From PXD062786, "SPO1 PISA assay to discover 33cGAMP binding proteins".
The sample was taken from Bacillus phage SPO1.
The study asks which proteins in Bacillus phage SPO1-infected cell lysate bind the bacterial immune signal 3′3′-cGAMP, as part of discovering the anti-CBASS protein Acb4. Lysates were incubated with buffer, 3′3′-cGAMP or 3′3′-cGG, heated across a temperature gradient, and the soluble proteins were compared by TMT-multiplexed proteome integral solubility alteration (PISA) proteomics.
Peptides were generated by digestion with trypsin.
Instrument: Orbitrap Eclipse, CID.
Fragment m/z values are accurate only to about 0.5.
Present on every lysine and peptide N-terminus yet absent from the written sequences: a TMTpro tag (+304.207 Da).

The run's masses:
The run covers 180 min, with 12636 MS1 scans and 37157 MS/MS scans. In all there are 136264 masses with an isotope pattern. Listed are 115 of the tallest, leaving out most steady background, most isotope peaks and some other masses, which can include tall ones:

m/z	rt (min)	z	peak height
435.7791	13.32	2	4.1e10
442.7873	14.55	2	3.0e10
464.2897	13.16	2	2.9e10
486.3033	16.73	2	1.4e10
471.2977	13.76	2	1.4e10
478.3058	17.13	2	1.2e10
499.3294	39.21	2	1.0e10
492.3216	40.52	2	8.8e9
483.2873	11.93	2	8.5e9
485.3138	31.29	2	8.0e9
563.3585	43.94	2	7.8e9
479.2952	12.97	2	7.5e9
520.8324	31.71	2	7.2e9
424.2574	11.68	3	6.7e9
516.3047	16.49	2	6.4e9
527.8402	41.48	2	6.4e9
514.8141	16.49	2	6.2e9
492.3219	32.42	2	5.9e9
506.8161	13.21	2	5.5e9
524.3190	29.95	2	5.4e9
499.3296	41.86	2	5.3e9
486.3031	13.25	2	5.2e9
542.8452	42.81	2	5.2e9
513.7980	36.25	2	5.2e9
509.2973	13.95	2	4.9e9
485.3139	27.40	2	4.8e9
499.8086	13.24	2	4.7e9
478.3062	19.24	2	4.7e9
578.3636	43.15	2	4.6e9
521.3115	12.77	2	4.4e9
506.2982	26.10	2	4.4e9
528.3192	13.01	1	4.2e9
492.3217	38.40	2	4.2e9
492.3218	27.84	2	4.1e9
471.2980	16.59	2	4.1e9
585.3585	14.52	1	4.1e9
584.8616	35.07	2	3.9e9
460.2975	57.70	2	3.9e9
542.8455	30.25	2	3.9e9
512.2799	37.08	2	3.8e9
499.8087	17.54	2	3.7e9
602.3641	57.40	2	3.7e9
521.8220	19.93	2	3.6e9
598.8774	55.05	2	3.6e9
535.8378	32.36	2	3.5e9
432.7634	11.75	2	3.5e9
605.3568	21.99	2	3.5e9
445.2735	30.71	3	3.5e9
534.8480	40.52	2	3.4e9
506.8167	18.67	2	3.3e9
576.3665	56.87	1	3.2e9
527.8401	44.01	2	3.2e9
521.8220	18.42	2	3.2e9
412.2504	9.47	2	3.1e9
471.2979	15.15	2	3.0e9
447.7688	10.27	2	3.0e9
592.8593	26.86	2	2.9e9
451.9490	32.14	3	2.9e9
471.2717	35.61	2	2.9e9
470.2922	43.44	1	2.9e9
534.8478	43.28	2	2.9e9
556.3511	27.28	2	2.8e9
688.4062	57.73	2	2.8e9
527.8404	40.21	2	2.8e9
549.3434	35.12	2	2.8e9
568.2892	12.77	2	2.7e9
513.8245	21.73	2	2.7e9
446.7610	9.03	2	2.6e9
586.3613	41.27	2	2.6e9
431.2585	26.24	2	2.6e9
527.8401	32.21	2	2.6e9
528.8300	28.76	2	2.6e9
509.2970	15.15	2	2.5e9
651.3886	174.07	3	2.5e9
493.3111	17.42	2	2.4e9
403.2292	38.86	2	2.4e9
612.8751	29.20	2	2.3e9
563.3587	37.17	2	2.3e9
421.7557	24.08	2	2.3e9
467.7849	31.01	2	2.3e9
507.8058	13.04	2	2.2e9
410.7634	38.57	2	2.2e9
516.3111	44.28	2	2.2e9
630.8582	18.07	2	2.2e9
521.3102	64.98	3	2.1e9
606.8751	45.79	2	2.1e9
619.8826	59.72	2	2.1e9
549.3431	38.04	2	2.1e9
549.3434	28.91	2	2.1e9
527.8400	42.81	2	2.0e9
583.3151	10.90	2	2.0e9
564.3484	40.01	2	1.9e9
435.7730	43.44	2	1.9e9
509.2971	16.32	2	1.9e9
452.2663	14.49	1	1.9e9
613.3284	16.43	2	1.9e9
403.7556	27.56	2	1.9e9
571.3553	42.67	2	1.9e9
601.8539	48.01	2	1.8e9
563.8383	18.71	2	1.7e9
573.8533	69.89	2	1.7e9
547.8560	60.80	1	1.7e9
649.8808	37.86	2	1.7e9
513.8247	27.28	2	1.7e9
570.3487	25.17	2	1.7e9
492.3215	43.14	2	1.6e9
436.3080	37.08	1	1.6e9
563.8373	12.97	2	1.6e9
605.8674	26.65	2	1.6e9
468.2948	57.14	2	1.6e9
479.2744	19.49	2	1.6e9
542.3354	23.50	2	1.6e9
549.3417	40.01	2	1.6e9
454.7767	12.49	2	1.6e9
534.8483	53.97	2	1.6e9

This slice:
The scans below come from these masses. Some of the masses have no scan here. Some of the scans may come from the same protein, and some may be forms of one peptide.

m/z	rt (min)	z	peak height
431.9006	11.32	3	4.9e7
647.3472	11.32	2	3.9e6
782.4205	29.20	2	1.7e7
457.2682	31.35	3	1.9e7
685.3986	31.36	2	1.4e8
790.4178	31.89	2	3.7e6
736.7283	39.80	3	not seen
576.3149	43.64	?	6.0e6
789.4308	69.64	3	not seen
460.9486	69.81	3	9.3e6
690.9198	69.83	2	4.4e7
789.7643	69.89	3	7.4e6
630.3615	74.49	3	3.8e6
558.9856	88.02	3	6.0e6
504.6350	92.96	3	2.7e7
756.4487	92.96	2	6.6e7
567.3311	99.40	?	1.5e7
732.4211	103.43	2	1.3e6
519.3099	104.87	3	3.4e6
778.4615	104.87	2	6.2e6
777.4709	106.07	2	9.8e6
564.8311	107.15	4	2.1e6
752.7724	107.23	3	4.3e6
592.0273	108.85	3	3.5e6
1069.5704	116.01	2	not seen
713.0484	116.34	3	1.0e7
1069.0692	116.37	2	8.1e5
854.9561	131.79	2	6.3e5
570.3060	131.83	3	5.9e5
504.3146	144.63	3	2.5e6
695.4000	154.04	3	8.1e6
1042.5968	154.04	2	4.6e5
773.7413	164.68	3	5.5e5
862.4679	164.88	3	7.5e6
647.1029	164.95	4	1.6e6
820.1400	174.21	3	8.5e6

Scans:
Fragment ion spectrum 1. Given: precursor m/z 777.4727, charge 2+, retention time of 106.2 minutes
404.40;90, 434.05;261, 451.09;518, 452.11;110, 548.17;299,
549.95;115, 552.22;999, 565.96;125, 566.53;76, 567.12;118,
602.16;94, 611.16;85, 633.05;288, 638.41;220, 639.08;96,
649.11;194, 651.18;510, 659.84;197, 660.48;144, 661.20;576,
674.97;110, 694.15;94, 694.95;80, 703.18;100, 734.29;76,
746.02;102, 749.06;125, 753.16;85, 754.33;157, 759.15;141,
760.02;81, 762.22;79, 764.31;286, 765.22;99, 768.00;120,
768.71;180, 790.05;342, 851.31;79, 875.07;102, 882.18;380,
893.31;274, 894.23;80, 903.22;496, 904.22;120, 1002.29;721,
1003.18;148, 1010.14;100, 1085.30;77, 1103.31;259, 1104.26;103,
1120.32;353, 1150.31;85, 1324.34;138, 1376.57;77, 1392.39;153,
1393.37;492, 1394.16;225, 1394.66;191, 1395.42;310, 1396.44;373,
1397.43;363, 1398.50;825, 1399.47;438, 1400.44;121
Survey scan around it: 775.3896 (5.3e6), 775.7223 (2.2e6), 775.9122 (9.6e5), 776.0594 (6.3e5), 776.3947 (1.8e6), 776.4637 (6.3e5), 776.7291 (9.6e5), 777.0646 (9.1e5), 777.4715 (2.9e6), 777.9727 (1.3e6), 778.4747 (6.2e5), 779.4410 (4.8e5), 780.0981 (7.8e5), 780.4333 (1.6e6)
What each peak is: 451.09 (y1 +K), 552.22 (y2 +T), 651.18 (y3 +V), 764.31 (y4 +L), 893.31 (y5 +E), 1120.32 (y7 +NI), 434.05 (b1 +E), 548.17 (b2 +N), 661.20 (b3 +I), 790.05 (b4 +E), 903.22 (b5 +L), 1002.29 (b6 +V), 1103.31 (b7 +T), 1085.30 (b7-H2O), 762.22 (a4), 633.05 (a3 or y3-H2O), 452.11 (y1 isotope), 765.22 (y4 isotope), 894.23 (y5 isotope), 904.22 (b5 isotope), 1003.18 (b6 isotope), 1104.26 (b7 isotope)
Match: ENIELVTK (near certain)

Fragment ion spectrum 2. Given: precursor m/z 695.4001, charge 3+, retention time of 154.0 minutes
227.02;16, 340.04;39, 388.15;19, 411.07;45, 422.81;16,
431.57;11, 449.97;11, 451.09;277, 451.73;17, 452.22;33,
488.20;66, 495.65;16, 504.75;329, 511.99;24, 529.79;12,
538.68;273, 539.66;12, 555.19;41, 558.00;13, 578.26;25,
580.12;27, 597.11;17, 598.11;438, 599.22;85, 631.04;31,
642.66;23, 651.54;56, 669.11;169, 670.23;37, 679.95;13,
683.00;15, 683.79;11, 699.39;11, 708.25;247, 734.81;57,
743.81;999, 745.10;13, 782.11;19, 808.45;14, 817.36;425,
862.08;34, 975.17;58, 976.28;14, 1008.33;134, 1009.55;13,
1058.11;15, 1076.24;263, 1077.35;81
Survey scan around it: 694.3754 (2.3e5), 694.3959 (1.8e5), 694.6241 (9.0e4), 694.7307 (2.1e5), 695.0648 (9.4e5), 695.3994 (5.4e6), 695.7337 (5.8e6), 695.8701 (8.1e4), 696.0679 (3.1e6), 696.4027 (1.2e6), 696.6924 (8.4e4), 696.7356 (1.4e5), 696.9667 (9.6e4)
What each peak is: 451.09 (y1 +K), 598.11 (y2 +F), 669.11 (y3 +A), 1008.33 (y6 +PEL), 504.75 (y6++), 555.19 (y7++ +T), 975.17 (b7), 488.20 (b7++), 1076.24 (b8 +T), 538.68 (b8++), 651.54 (b10++ +PE), 708.25 (b11++ +L), 743.81 (b12++ +A), 817.36 (b13++ +F), 580.12 (y2-H2O), 578.26 (b9-H2O++), 642.66 (b10-H2O++), 734.81 (b12-H2O++), 599.22 (y2 isotope), 670.23 (y3 isotope), 976.28 (b7 isotope), 1077.35 (b8 isotope)
Match: GVANSELTPELAFK (near certain)

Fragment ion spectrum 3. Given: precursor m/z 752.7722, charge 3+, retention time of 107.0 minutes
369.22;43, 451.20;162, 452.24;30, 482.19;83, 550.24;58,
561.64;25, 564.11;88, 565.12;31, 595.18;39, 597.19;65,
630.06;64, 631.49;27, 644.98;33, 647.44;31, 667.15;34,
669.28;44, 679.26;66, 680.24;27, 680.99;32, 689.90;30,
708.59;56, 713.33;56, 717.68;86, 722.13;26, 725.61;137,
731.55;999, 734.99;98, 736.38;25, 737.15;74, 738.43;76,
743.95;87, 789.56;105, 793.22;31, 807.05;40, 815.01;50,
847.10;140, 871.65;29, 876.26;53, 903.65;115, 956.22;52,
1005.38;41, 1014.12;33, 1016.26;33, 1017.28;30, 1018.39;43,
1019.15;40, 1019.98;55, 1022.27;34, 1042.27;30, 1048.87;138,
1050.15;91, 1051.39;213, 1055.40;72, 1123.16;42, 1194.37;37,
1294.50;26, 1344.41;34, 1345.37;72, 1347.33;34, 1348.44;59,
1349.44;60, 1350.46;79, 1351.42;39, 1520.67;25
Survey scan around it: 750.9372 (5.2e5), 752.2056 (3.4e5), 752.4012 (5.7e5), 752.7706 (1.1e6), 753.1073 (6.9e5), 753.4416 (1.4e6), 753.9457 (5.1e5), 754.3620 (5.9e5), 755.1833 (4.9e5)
What each peak is: 451.20 (y1 +K), 564.11 (y2 +L), 679.26 (y3 +D), 647.44 (y8++), 369.22 (b1++ +K), 482.19 (b3++ +PE), 595.18 (b5++ +PE), 725.61 (b7++ +M[Oxidation]L), 789.56 (b8++ +Q), 847.10 (b9++ +D), 903.65 (b10++ +L), 452.24 (y1 isotope), 565.12 (y2 isotope), 680.24 (y3 isotope)
Match: KPEPEM[Oxidation]LQDLK (near certain)

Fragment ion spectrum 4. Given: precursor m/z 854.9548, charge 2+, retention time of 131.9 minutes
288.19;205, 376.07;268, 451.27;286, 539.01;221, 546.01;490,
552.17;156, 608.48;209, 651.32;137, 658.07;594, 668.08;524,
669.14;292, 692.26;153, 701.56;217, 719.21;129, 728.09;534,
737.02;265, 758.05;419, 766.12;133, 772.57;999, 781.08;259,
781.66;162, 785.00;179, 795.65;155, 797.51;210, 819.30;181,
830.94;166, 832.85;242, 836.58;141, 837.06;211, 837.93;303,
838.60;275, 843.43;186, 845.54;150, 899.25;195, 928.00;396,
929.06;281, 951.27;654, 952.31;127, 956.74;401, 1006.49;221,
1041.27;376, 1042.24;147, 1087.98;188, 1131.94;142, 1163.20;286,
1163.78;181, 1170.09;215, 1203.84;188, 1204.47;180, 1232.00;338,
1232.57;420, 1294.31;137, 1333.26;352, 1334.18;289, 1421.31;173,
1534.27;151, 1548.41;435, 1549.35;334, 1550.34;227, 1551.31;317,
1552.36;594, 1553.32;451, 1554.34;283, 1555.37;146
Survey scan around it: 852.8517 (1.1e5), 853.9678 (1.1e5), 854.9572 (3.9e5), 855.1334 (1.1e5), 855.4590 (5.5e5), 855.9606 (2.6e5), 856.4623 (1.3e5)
What each peak is: 546.01 (y4), 758.05 (y6 +PD), 1041.27 (y9 +IGL), 1333.26 (y11 +YE), 376.07 (b1 +A), 539.01 (b2 +Y), 668.08 (b3 +E), 781.08 (b4 +I), 951.27 (b6 +GL), 1421.31 (b10), 845.54 (precursor-H2O++), 669.14 (b3 isotope), 952.31 (b6 isotope), 1042.24 (y9 isotope), 1334.18 (y11 isotope)
Match: AYEIGLPDEELR (near certain)

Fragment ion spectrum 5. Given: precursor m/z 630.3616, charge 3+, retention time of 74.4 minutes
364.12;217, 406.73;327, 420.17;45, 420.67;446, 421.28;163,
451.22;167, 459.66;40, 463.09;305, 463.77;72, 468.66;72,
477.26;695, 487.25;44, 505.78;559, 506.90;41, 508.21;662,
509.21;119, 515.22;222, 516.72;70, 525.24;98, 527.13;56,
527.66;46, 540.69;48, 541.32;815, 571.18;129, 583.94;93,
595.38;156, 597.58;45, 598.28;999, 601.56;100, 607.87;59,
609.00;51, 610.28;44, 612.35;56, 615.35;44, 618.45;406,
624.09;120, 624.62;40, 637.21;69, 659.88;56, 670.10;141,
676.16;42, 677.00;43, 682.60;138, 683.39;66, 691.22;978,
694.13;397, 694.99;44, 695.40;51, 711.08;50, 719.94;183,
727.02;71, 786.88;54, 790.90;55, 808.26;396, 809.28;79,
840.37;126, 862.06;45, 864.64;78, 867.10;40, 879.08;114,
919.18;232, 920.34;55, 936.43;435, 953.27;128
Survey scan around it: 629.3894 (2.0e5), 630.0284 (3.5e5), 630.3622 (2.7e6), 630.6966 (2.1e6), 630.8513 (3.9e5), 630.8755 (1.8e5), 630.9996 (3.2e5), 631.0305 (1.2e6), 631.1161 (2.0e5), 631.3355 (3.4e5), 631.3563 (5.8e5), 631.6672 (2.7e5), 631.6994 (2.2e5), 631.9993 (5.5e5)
What each peak is: 451.22 (y1 +K), 508.21 (y2 +G), 637.21 (y3 +E), 694.13 (y4 +G), 808.26 (y5 +N), 936.43 (y7 +GA), 525.24 (y8++ +I), 610.28 (y10++ +GL), 659.88 (y11++ +V), 571.18 (b2 +EH), 364.12 (b4++ +VG), 840.37 (b5 +L), 420.67 (b5++), 477.26 (b6++ +I), 505.78 (b7++ +G), 541.32 (b8++ +A), 598.28 (b9++ +N), 691.22 (b11++ +GE), 719.94 (b12++ +G), 509.21 (y2 isotope), 694.99 (y4 isotope), 809.28 (y5 isotope)
Match: EHVGLIGANGEGK (near certain)

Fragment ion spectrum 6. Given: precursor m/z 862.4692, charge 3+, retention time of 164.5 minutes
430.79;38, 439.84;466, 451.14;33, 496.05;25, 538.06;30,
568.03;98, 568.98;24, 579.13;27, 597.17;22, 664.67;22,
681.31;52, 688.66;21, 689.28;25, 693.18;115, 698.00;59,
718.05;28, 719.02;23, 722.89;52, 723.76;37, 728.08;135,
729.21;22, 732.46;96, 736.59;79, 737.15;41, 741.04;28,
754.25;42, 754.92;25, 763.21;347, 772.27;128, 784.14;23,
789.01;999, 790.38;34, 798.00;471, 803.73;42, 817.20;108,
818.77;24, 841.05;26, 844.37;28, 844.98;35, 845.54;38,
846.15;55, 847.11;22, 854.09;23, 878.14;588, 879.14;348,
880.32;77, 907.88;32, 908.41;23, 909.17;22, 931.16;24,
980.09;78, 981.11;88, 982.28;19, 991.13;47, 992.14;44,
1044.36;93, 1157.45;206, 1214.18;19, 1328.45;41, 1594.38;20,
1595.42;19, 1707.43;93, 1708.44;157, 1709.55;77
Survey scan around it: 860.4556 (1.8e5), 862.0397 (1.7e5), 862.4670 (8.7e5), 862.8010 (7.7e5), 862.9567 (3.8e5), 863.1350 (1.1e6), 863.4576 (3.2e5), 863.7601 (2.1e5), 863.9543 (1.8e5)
What each peak is: 451.14 (y1 +K), 538.06 (y2 +S), 878.14 (y5 +PQD), 439.84 (y5++), 991.13 (y6 +I), 496.05 (y6++), 754.92 (y11++), 817.20 (b5), 980.09 (b6 +Y), 741.04 (b11++), 1594.38 (b12 +L), 798.00 (b12++), 1707.43 (b13 +I), 854.09 (b13++), 732.46 (b11-H2O++ or b11-NH3++), 789.01 (b12-H2O++ or a5), 879.14 (y5 isotope), 1595.42 (b12 isotope)
Match: LLDGNYPDTTSLIPQDSK (very likely)

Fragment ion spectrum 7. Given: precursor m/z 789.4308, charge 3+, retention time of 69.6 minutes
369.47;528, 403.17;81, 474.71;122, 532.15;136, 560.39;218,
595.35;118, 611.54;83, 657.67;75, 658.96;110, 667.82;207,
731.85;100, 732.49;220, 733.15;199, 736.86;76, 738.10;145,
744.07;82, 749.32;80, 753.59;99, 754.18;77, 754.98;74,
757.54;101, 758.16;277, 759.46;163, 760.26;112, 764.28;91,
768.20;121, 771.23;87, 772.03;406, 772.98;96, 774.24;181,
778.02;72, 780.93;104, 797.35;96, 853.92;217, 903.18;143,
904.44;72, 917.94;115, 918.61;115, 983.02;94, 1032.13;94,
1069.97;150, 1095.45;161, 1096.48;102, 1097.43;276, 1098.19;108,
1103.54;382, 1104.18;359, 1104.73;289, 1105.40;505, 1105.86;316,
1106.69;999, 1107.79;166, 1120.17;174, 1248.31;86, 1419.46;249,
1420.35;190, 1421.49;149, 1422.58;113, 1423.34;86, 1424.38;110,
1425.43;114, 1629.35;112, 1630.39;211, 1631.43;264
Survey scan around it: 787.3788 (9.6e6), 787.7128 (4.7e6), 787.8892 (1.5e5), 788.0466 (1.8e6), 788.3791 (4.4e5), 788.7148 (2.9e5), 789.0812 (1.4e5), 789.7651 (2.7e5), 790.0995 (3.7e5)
What each peak is: 403.17 (y3 +NNR), 532.15 (y4 +E), 774.24 (y6 +LE), 903.18 (y7 +E), 1419.46 (y12), 369.47 (b1++ +K), 560.39 (b5++), 667.82 (b7++ +SQ), 732.49 (b8++ +E), 797.35 (b9++ +E), 853.92 (b10++ +L), 917.94 (b11++ +E), 983.02 (b12++ +E), 658.96 (b7-H2O++), 1420.35 (y12 isotope)
Match: KPITASQEELEENNR (near certain)

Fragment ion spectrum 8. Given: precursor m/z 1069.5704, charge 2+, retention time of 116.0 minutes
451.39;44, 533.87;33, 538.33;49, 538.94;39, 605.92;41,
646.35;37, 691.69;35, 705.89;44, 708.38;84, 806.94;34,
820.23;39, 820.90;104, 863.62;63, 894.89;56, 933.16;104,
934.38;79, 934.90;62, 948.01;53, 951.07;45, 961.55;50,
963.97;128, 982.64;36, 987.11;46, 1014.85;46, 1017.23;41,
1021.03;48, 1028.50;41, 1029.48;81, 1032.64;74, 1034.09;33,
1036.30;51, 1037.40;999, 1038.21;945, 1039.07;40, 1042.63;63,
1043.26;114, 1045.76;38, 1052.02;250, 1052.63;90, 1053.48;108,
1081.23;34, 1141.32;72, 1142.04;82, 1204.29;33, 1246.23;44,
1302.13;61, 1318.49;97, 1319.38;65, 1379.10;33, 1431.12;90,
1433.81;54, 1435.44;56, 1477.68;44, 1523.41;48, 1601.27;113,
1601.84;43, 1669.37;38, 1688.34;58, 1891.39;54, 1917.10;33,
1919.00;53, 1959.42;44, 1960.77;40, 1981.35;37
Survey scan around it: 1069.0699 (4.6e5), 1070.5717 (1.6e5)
What each peak is: 451.39 (y1 +K), 538.33 (y2 +S), 708.38 (y4 +GI), 691.69 (y4-NH3), 1052.63 (a7)
Match: TAEVDIM[Oxidation]YGEGISK picked at isotope +1 (likely)

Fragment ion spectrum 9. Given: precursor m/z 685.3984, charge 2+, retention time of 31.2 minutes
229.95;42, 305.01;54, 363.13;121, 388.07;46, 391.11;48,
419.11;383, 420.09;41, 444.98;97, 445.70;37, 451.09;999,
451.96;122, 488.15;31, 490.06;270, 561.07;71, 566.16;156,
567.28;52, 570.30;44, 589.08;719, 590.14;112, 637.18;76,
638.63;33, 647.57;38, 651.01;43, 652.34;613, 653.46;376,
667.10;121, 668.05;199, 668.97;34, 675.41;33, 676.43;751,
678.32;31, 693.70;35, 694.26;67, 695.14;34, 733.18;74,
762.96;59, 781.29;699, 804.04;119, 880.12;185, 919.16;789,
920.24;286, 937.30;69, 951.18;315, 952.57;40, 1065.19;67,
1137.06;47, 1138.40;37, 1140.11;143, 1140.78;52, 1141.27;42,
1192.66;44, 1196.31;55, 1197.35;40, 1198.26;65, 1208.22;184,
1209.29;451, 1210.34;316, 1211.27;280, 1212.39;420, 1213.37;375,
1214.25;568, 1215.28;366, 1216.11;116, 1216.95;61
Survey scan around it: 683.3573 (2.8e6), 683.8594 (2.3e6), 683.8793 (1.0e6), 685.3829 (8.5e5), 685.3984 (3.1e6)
What each peak is: 451.09 (y1 +K), 566.16 (y2 +D), 637.18 (y3 +A), 694.26 (y4 +G), 781.29 (y5 +S), 880.12 (y6 +V), 951.18 (y7 +A), 419.11 (b1 +N), 490.06 (b2 +A), 589.08 (b3 +V), 733.18 (b5 +SG), 804.04 (b6 +A), 919.16 (b7 +D), 561.07 (a3), 676.43 (precursor-H2O++), 420.09 (b1 isotope), 451.96 (y1 isotope), 567.28 (y2 isotope), 590.14 (b3 isotope), 695.14 (y4 isotope), 920.24 (b7 isotope)
Match: NAVSGADK (near certain)

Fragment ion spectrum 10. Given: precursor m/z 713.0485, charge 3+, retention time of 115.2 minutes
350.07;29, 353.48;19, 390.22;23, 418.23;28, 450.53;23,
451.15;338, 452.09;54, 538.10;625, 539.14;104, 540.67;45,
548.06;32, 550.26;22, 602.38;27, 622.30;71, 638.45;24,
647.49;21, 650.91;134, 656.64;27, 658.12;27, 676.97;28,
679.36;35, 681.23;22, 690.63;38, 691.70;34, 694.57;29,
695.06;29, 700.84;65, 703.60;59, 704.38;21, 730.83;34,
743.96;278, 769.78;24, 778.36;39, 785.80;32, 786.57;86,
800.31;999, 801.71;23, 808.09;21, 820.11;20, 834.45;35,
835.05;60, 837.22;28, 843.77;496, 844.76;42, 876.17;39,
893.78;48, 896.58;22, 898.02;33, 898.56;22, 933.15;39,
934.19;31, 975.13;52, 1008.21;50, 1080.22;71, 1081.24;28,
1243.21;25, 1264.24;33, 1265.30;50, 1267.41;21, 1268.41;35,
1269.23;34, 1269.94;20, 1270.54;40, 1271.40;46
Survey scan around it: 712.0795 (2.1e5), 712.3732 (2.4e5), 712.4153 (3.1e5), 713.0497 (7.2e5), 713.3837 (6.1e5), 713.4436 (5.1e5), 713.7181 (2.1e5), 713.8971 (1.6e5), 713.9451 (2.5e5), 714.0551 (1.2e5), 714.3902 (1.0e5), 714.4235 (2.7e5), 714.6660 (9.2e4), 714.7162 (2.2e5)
What each peak is: 451.15 (y1 +K), 538.10 (y2 +S), 837.22 (y5 +EGI), 820.11 (b5), 933.15 (b6 +I), 1080.22 (b7 +M[Oxidation]), 743.96 (b11++), 800.31 (b12++ +I), 843.77 (b13++ +S), 452.09 (y1 isotope), 539.14 (y2 isotope), 1081.24 (b7 isotope)
Match: TAEVDIM[Oxidation]YGEGISK (near certain)

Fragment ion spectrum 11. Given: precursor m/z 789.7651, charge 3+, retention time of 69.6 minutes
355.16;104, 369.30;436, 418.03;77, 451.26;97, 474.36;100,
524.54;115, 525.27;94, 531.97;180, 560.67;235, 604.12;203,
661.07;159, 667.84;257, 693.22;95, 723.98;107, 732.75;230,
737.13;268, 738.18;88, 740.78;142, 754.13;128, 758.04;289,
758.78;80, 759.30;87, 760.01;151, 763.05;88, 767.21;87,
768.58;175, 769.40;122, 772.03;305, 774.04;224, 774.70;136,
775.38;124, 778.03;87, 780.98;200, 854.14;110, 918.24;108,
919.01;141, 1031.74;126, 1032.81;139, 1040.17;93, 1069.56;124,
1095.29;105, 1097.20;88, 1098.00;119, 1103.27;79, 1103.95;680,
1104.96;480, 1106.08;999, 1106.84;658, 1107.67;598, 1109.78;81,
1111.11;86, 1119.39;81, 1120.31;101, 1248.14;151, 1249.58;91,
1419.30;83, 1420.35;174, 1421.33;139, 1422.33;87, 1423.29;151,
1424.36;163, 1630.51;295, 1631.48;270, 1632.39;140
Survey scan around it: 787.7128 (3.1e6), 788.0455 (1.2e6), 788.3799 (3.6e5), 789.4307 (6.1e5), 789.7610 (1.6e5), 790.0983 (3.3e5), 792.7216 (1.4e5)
What each peak is: 531.97 (y4), 661.07 (y5 +E), 774.04 (y6 +L), 1419.30 (y12), 767.21 (y13++ +I), 737.13 (b1 +K), 369.30 (b1++), 418.03 (b2++ +P), 474.36 (b3++ +I), 524.54 (b4++ +T), 1119.39 (b5 +A), 667.84 (b7++ +SQ), 732.75 (b8++ +E), 918.24 (b11++ +ELE), 738.18 (b1 isotope)
Match: KPITASQEELEENNR picked at isotope +1 (very likely); alternatively KPITASQ[Deamidated]EELEENNR (long shot)
A deamidated peptide is hard to tell from a heavier isotope of the unmodified one.

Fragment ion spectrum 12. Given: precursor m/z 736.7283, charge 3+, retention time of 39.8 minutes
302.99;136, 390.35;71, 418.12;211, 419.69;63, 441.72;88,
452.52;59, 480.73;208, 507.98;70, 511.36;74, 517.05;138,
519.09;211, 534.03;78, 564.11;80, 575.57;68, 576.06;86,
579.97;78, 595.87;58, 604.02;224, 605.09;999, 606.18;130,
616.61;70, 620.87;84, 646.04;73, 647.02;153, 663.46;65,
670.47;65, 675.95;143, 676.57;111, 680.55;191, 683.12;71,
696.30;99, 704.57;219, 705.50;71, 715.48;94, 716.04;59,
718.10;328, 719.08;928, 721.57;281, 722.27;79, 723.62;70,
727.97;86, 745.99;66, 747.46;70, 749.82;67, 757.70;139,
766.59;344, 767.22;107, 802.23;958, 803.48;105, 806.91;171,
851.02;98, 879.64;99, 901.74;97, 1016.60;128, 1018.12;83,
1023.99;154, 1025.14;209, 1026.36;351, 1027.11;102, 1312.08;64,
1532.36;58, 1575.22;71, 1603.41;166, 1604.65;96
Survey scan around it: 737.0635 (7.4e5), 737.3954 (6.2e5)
What each peak is: 507.98 (y2 +GK), 605.09 (y3 +P), 302.99 (y3++), 675.95 (y4 +A), 901.74 (y15++), 716.04 (b4), 480.73 (b6++ +ED), 680.55 (b10++), 1532.36 (b12 +TA), 766.59 (b12++), 1603.41 (b13 +A), 802.23 (b13++), 851.02 (b14++ +P), 879.64 (b15++ +G), 579.97 (y9-H2O++), 722.27 (b11-H2O++), 757.70 (b12-H2O++), 606.18 (y3 isotope)
Match: TPGREDAAEETAAPGK (near certain)

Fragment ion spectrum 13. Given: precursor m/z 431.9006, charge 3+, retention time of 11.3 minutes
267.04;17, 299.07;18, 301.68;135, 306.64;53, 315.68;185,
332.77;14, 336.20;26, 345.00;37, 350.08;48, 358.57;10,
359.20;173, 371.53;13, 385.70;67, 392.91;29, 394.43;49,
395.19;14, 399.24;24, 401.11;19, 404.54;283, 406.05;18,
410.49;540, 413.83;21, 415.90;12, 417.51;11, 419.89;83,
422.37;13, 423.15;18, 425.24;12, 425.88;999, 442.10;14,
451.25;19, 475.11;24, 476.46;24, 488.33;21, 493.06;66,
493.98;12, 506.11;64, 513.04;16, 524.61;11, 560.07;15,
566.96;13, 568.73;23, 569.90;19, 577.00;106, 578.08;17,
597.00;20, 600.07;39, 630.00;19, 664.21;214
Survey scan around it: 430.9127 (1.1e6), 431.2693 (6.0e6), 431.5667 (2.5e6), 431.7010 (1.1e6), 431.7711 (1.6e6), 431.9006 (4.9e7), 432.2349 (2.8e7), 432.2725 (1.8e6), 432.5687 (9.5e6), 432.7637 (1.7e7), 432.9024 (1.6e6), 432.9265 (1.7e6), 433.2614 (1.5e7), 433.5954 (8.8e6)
What each peak is: 392.91 (y3 +M[Oxidation]AR), 506.11 (y4 +I), 577.00 (y5 +A), 664.21 (y6 +S), 493.06 (b2 +TS), 315.68 (b3++ +H), 359.20 (b4++ +S), 394.43 (b5++ +A), 475.11 (b2-H2O), 425.88 (precursor-H2O+++), 493.98 (b2 isotope), 578.08 (y5 isotope)
Match: TSHSAIM[Oxidation]AR (near certain)

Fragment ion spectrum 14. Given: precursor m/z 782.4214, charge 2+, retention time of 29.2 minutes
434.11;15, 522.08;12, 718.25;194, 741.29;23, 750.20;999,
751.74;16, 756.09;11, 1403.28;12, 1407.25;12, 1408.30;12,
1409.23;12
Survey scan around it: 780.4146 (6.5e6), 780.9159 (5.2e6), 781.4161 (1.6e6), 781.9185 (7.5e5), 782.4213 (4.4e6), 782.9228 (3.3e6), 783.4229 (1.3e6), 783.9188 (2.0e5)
What each peak is: 522.08 (y2 +AK)
Match: EM[Oxidation]VQSM[Oxidation]AK (very likely)

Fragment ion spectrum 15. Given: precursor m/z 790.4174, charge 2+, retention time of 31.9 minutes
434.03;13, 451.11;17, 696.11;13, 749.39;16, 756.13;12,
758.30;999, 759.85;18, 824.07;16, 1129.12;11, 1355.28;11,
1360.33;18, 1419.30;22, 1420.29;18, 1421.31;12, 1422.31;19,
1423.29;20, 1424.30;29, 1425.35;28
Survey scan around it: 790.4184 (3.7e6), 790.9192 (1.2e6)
What each peak is: 451.11 (y1 +K), 696.11 (b3 +EM[Dioxidation]V)
Match: EM[Dioxidation]VQSM[Oxidation]AK (toss-up)

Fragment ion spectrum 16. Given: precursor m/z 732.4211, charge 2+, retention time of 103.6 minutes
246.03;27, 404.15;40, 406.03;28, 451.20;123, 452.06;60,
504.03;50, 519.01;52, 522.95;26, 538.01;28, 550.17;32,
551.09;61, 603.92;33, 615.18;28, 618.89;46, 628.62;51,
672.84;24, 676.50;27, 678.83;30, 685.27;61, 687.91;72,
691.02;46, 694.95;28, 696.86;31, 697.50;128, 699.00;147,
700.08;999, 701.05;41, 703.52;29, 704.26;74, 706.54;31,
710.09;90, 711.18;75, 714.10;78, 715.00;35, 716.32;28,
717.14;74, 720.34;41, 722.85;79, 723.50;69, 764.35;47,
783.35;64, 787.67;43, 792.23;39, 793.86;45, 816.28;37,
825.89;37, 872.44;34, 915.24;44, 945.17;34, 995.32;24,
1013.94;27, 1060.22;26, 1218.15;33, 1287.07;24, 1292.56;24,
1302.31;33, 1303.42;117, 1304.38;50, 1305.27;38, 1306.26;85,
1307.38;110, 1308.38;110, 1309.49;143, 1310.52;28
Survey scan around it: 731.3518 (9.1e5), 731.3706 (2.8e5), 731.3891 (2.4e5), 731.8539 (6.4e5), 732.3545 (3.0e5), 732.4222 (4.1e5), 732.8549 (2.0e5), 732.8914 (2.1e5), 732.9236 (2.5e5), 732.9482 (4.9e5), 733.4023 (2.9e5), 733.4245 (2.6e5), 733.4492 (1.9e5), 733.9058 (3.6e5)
What each peak is: 246.03 (y2 +AR), 404.15 (b1 +V)
Match: VSIIVESGEAR (long shot)

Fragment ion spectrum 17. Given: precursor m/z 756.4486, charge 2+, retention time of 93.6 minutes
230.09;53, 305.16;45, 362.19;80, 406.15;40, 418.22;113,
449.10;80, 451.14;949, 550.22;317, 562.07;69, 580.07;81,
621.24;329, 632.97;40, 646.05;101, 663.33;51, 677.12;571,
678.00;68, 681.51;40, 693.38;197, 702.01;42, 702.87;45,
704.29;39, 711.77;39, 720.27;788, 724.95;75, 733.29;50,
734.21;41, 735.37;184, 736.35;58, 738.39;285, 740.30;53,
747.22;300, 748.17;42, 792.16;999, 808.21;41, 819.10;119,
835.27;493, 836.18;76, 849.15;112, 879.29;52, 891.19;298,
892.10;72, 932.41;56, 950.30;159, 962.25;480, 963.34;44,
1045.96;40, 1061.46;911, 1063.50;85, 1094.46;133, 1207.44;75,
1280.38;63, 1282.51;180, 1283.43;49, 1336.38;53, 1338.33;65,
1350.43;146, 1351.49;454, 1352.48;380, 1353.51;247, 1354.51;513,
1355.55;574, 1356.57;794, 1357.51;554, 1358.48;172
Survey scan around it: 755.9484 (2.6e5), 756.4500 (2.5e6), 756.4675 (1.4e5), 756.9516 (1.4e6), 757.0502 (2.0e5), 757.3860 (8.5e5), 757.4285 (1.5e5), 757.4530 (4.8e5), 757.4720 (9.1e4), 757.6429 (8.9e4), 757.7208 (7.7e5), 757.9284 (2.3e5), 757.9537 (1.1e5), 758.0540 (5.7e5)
What each peak is: 451.14 (y1 +K), 550.22 (y2 +V), 621.24 (y3 +A), 720.27 (y4 +V), 835.27 (y5 +D), 418.22 (y5++), 950.30 (y6 +D), 1063.50 (y7 +L), 449.10 (b2 +GS), 562.07 (b3 +L), 677.12 (b4 +D), 792.16 (b5 +D), 891.19 (b6 +V), 962.25 (b7 +A), 1061.46 (b8 +V), 932.41 (y6-H2O), 747.22 (precursor-H2O++), 678.00 (b4 isotope), 836.18 (y5 isotope), 892.10 (b6 isotope), 963.34 (b7 isotope)
Match: GSLDDVAVK (near certain)

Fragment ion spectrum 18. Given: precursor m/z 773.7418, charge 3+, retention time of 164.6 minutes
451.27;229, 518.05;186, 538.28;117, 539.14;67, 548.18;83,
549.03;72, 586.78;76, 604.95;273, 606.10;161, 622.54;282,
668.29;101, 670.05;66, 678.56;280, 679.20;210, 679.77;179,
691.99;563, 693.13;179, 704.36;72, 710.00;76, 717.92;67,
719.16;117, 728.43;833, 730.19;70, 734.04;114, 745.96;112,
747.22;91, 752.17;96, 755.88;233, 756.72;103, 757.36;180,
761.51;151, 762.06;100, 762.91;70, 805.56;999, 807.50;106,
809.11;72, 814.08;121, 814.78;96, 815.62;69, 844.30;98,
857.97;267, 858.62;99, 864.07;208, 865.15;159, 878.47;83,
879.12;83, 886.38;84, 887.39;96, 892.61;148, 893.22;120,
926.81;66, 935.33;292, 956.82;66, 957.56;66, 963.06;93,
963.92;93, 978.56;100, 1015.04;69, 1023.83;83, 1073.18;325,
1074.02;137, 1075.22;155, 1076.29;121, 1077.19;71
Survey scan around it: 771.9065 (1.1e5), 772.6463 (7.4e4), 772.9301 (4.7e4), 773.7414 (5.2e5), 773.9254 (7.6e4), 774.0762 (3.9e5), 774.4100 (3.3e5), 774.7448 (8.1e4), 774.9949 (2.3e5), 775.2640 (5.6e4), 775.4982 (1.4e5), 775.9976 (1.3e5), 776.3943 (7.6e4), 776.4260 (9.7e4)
What each peak is: 518.05 (y4), 604.95 (y5 +S), 691.99 (y6 +S), 864.07 (y8 +TA), 963.06 (y9 +V), 622.54 (y12++ +PAL), 1075.22 (b6), 728.43 (b10++), 857.97 (b13++ +TAS), 1073.18 (b17++), 805.56 (b12-H2O++), 956.82 (b15-H2O++), 814.08 (b12++ or b4-NH3), 693.13 (y6 isotope)
Match: WVQIDEPALVTASSEDVR (near certain)

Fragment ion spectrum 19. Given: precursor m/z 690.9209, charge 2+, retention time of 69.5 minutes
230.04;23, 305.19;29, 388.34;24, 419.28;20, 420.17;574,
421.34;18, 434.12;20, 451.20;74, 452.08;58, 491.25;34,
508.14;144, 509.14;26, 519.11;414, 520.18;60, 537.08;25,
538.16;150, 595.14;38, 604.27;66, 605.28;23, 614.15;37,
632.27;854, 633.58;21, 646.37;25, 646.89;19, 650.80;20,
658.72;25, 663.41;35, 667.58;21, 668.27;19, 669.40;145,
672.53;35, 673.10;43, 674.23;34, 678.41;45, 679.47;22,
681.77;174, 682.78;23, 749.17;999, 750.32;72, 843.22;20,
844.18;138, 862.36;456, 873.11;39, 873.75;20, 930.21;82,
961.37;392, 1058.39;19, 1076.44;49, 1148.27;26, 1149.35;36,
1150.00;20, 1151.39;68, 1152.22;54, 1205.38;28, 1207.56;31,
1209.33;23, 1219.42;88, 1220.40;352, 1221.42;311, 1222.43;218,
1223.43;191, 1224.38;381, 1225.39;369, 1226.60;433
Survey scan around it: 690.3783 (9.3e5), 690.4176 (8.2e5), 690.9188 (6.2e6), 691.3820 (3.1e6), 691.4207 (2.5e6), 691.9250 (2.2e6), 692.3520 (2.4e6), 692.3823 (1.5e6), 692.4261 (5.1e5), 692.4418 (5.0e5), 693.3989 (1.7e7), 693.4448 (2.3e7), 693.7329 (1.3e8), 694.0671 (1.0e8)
What each peak is: 451.20 (y1 +K), 508.14 (y2 +G), 595.14 (y3 +S), 749.17 (y5 +GP), 862.36 (y6 +I), 961.37 (y7 +V), 420.17 (b1 +D), 519.11 (b2 +V), 632.27 (b3 +I), 930.21 (b7), 434.12 (y1-NH3), 844.18 (y6-H2O), 614.15 (b3-H2O), 604.27 (a3), 681.77 (precursor-H2O++), 421.34 (b1 isotope), 509.14 (y2 isotope), 520.18 (b2 isotope), 750.32 (y5 isotope)
Match: DVIGPSGK (very likely)

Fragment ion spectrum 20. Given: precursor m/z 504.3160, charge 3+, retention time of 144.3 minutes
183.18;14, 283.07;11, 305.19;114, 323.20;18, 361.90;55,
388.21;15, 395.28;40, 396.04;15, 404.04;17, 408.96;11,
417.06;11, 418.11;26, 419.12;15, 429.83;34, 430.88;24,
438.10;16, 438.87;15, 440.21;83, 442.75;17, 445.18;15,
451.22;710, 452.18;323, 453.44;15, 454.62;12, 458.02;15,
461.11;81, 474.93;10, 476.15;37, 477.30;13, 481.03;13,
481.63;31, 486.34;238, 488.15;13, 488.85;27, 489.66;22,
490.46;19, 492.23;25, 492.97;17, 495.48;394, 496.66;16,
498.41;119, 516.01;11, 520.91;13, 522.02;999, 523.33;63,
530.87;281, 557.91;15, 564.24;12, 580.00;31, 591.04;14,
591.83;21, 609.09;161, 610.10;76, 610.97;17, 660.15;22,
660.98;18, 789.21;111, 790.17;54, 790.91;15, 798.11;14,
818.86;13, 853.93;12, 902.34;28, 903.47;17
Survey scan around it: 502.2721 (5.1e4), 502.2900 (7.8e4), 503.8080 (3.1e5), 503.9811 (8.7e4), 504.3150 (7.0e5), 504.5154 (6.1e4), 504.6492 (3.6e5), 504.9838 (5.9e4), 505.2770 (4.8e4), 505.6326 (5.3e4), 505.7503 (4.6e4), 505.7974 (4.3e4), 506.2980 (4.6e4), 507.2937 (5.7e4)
What each peak is: 451.22 (y1 +K), 522.02 (y2 +A), 609.09 (y3 +S), 305.19 (y3++), 361.90 (y4++ +L), 418.11 (b1 +I), 660.15 (b3 +IE), 789.21 (b4 +E), 395.28 (b4++), 902.34 (b5 +L), 495.48 (b6++ +S), 530.87 (b7++ +A), 481.63 (y6-H2O++), 486.34 (b6-H2O++), 498.41 (precursor-H2O+++), 610.10 (y3 isotope), 790.17 (b4 isotope), 903.47 (b5 isotope)
Match: IIEELSAK (near certain)

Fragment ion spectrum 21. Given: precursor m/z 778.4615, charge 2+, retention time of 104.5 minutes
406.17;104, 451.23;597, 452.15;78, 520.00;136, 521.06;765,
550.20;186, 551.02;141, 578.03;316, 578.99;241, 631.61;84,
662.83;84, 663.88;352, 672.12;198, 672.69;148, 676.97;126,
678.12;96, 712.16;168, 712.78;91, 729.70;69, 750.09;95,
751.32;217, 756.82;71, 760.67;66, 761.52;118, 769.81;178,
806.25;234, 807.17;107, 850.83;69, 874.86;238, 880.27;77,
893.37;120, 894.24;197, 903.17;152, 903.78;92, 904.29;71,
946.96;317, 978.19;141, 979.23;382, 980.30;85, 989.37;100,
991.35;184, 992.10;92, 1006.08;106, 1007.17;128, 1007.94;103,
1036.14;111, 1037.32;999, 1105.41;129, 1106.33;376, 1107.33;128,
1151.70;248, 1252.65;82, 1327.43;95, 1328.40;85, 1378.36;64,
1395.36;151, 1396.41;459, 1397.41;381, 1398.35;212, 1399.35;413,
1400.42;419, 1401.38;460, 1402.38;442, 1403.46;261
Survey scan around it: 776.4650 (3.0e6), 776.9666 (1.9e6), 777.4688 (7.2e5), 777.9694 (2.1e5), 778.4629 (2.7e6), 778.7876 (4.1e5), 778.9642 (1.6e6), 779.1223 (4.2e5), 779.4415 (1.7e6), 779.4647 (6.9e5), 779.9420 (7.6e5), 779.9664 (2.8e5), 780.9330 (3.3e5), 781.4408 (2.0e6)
What each peak is: 451.23 (y1 +K), 406.17 (b1 +T), 578.03 (b3 +GD), 806.25 (b5 +VE), 893.37 (b6 +S), 1105.41 (b8 +LV), 550.20 (y2 or a3), 452.15 (y1 isotope), 807.17 (b5 isotope)
Match: TGDVESLVK (near certain)

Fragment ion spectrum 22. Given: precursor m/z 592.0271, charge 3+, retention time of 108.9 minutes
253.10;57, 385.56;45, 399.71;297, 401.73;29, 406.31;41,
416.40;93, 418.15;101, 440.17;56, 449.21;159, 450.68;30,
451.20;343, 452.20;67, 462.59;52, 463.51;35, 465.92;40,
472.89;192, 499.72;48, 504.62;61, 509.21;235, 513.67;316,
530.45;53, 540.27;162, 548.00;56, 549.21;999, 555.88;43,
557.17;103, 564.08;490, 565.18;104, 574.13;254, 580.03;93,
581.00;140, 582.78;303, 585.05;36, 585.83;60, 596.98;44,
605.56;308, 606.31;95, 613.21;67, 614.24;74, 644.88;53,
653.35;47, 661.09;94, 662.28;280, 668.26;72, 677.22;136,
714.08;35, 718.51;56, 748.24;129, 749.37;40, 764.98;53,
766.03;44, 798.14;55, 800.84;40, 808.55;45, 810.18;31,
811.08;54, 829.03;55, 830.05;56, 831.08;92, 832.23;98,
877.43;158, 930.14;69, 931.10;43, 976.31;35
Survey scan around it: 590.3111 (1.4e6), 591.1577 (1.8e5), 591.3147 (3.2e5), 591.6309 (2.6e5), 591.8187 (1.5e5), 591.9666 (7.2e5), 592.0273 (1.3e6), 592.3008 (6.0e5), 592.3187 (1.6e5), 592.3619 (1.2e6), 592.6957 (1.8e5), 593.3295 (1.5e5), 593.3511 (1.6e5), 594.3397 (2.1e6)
What each peak is: 451.20 (y1 +K), 564.08 (y2 +I), 677.22 (y3 +I), 748.24 (y4 +A), 877.43 (y5 +E), 976.31 (y6 +V), 557.17 (y7++ +H), 614.24 (y8++ +N), 661.09 (b3 +Q[Deamidated]LN), 798.14 (b4 +H), 399.71 (b4++), 449.21 (b5++ +V), 513.67 (b6++ +E), 549.21 (b7++ +A), 605.56 (b8++ +I), 662.28 (b9++ +I), 540.27 (b7-H2O++), 452.20 (y1 isotope), 565.18 (y2 isotope), 749.37 (y4 isotope)
Match: Q[Deamidated]LNHVEAIIK (likely); alternatively QLN[Deamidated]HVEAIIK (long shot)
Same sequence; the site is what is uncertain.

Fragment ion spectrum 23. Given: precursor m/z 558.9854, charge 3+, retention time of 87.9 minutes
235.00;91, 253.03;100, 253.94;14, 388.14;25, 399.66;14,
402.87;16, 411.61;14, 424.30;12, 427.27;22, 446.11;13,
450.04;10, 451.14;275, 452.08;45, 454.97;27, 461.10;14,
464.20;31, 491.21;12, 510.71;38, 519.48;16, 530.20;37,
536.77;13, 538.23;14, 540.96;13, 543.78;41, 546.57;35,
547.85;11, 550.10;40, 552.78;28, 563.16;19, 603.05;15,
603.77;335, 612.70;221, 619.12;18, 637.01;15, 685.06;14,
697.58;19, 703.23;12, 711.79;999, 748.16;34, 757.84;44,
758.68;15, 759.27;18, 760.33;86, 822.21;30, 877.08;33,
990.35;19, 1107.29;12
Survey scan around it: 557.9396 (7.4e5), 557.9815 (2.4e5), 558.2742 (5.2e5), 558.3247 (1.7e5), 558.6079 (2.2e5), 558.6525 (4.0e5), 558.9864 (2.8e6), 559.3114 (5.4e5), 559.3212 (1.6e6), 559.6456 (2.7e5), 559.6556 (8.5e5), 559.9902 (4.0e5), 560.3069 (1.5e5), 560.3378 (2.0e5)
What each peak is: 253.03 (y2 +PH), 464.20 (y5++ +EIK), 748.16 (b3 +WQE), 877.08 (b4 +E), 711.79 (b6++ +IK), 760.33 (b7++ +P), 235.00 (y2-H2O), 552.78 (precursor-H2O+++)
Match: WQEEIKPH (near certain)

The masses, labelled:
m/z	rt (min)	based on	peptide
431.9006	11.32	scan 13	TSHSAIM[Oxidation]AR
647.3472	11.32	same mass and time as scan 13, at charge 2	TSHSAIM[Oxidation]AR
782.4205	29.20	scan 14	EM[Oxidation]VQSM[Oxidation]AK
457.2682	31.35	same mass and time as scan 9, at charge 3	NAVSGADK
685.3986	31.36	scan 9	NAVSGADK
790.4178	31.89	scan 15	EM[Dioxidation]VQSM[Oxidation]AK (only a guess)
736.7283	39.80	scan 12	TPGREDAAEETAAPGK
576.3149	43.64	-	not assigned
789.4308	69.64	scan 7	KPITASQEELEENNR
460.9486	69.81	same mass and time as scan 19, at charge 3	DVIGPSGK
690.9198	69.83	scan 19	DVIGPSGK
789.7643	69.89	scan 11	KPITASQEELEENNR picked at isotope +1
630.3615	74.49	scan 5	EHVGLIGANGEGK
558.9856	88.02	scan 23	WQEEIKPH
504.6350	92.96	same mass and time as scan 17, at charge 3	GSLDDVAVK
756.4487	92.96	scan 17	GSLDDVAVK
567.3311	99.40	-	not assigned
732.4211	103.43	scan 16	VSIIVESGEAR (only a guess)
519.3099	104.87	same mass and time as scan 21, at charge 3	TGDVESLVK
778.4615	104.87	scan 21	TGDVESLVK
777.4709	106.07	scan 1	ENIELVTK
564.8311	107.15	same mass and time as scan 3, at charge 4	KPEPEM[Oxidation]LQDLK
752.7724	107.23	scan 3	KPEPEM[Oxidation]LQDLK
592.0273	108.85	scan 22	Q[Deamidated]LNHVEAIIK (site uncertain)
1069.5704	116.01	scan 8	TAEVDIM[Oxidation]YGEGISK picked at isotope +1 (uncertain)
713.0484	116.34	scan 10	TAEVDIM[Oxidation]YGEGISK
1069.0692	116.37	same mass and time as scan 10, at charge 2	TAEVDIM[Oxidation]YGEGISK
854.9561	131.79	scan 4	AYEIGLPDEELR
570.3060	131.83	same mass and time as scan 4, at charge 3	AYEIGLPDEELR
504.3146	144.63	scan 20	IIEELSAK
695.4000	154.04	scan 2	GVANSELTPELAFK
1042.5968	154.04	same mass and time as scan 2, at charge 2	GVANSELTPELAFK
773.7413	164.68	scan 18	WVQIDEPALVTASSEDVR
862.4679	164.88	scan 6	LLDGNYPDTTSLIPQDSK
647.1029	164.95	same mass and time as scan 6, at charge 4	LLDGNYPDTTSLIPQDSK
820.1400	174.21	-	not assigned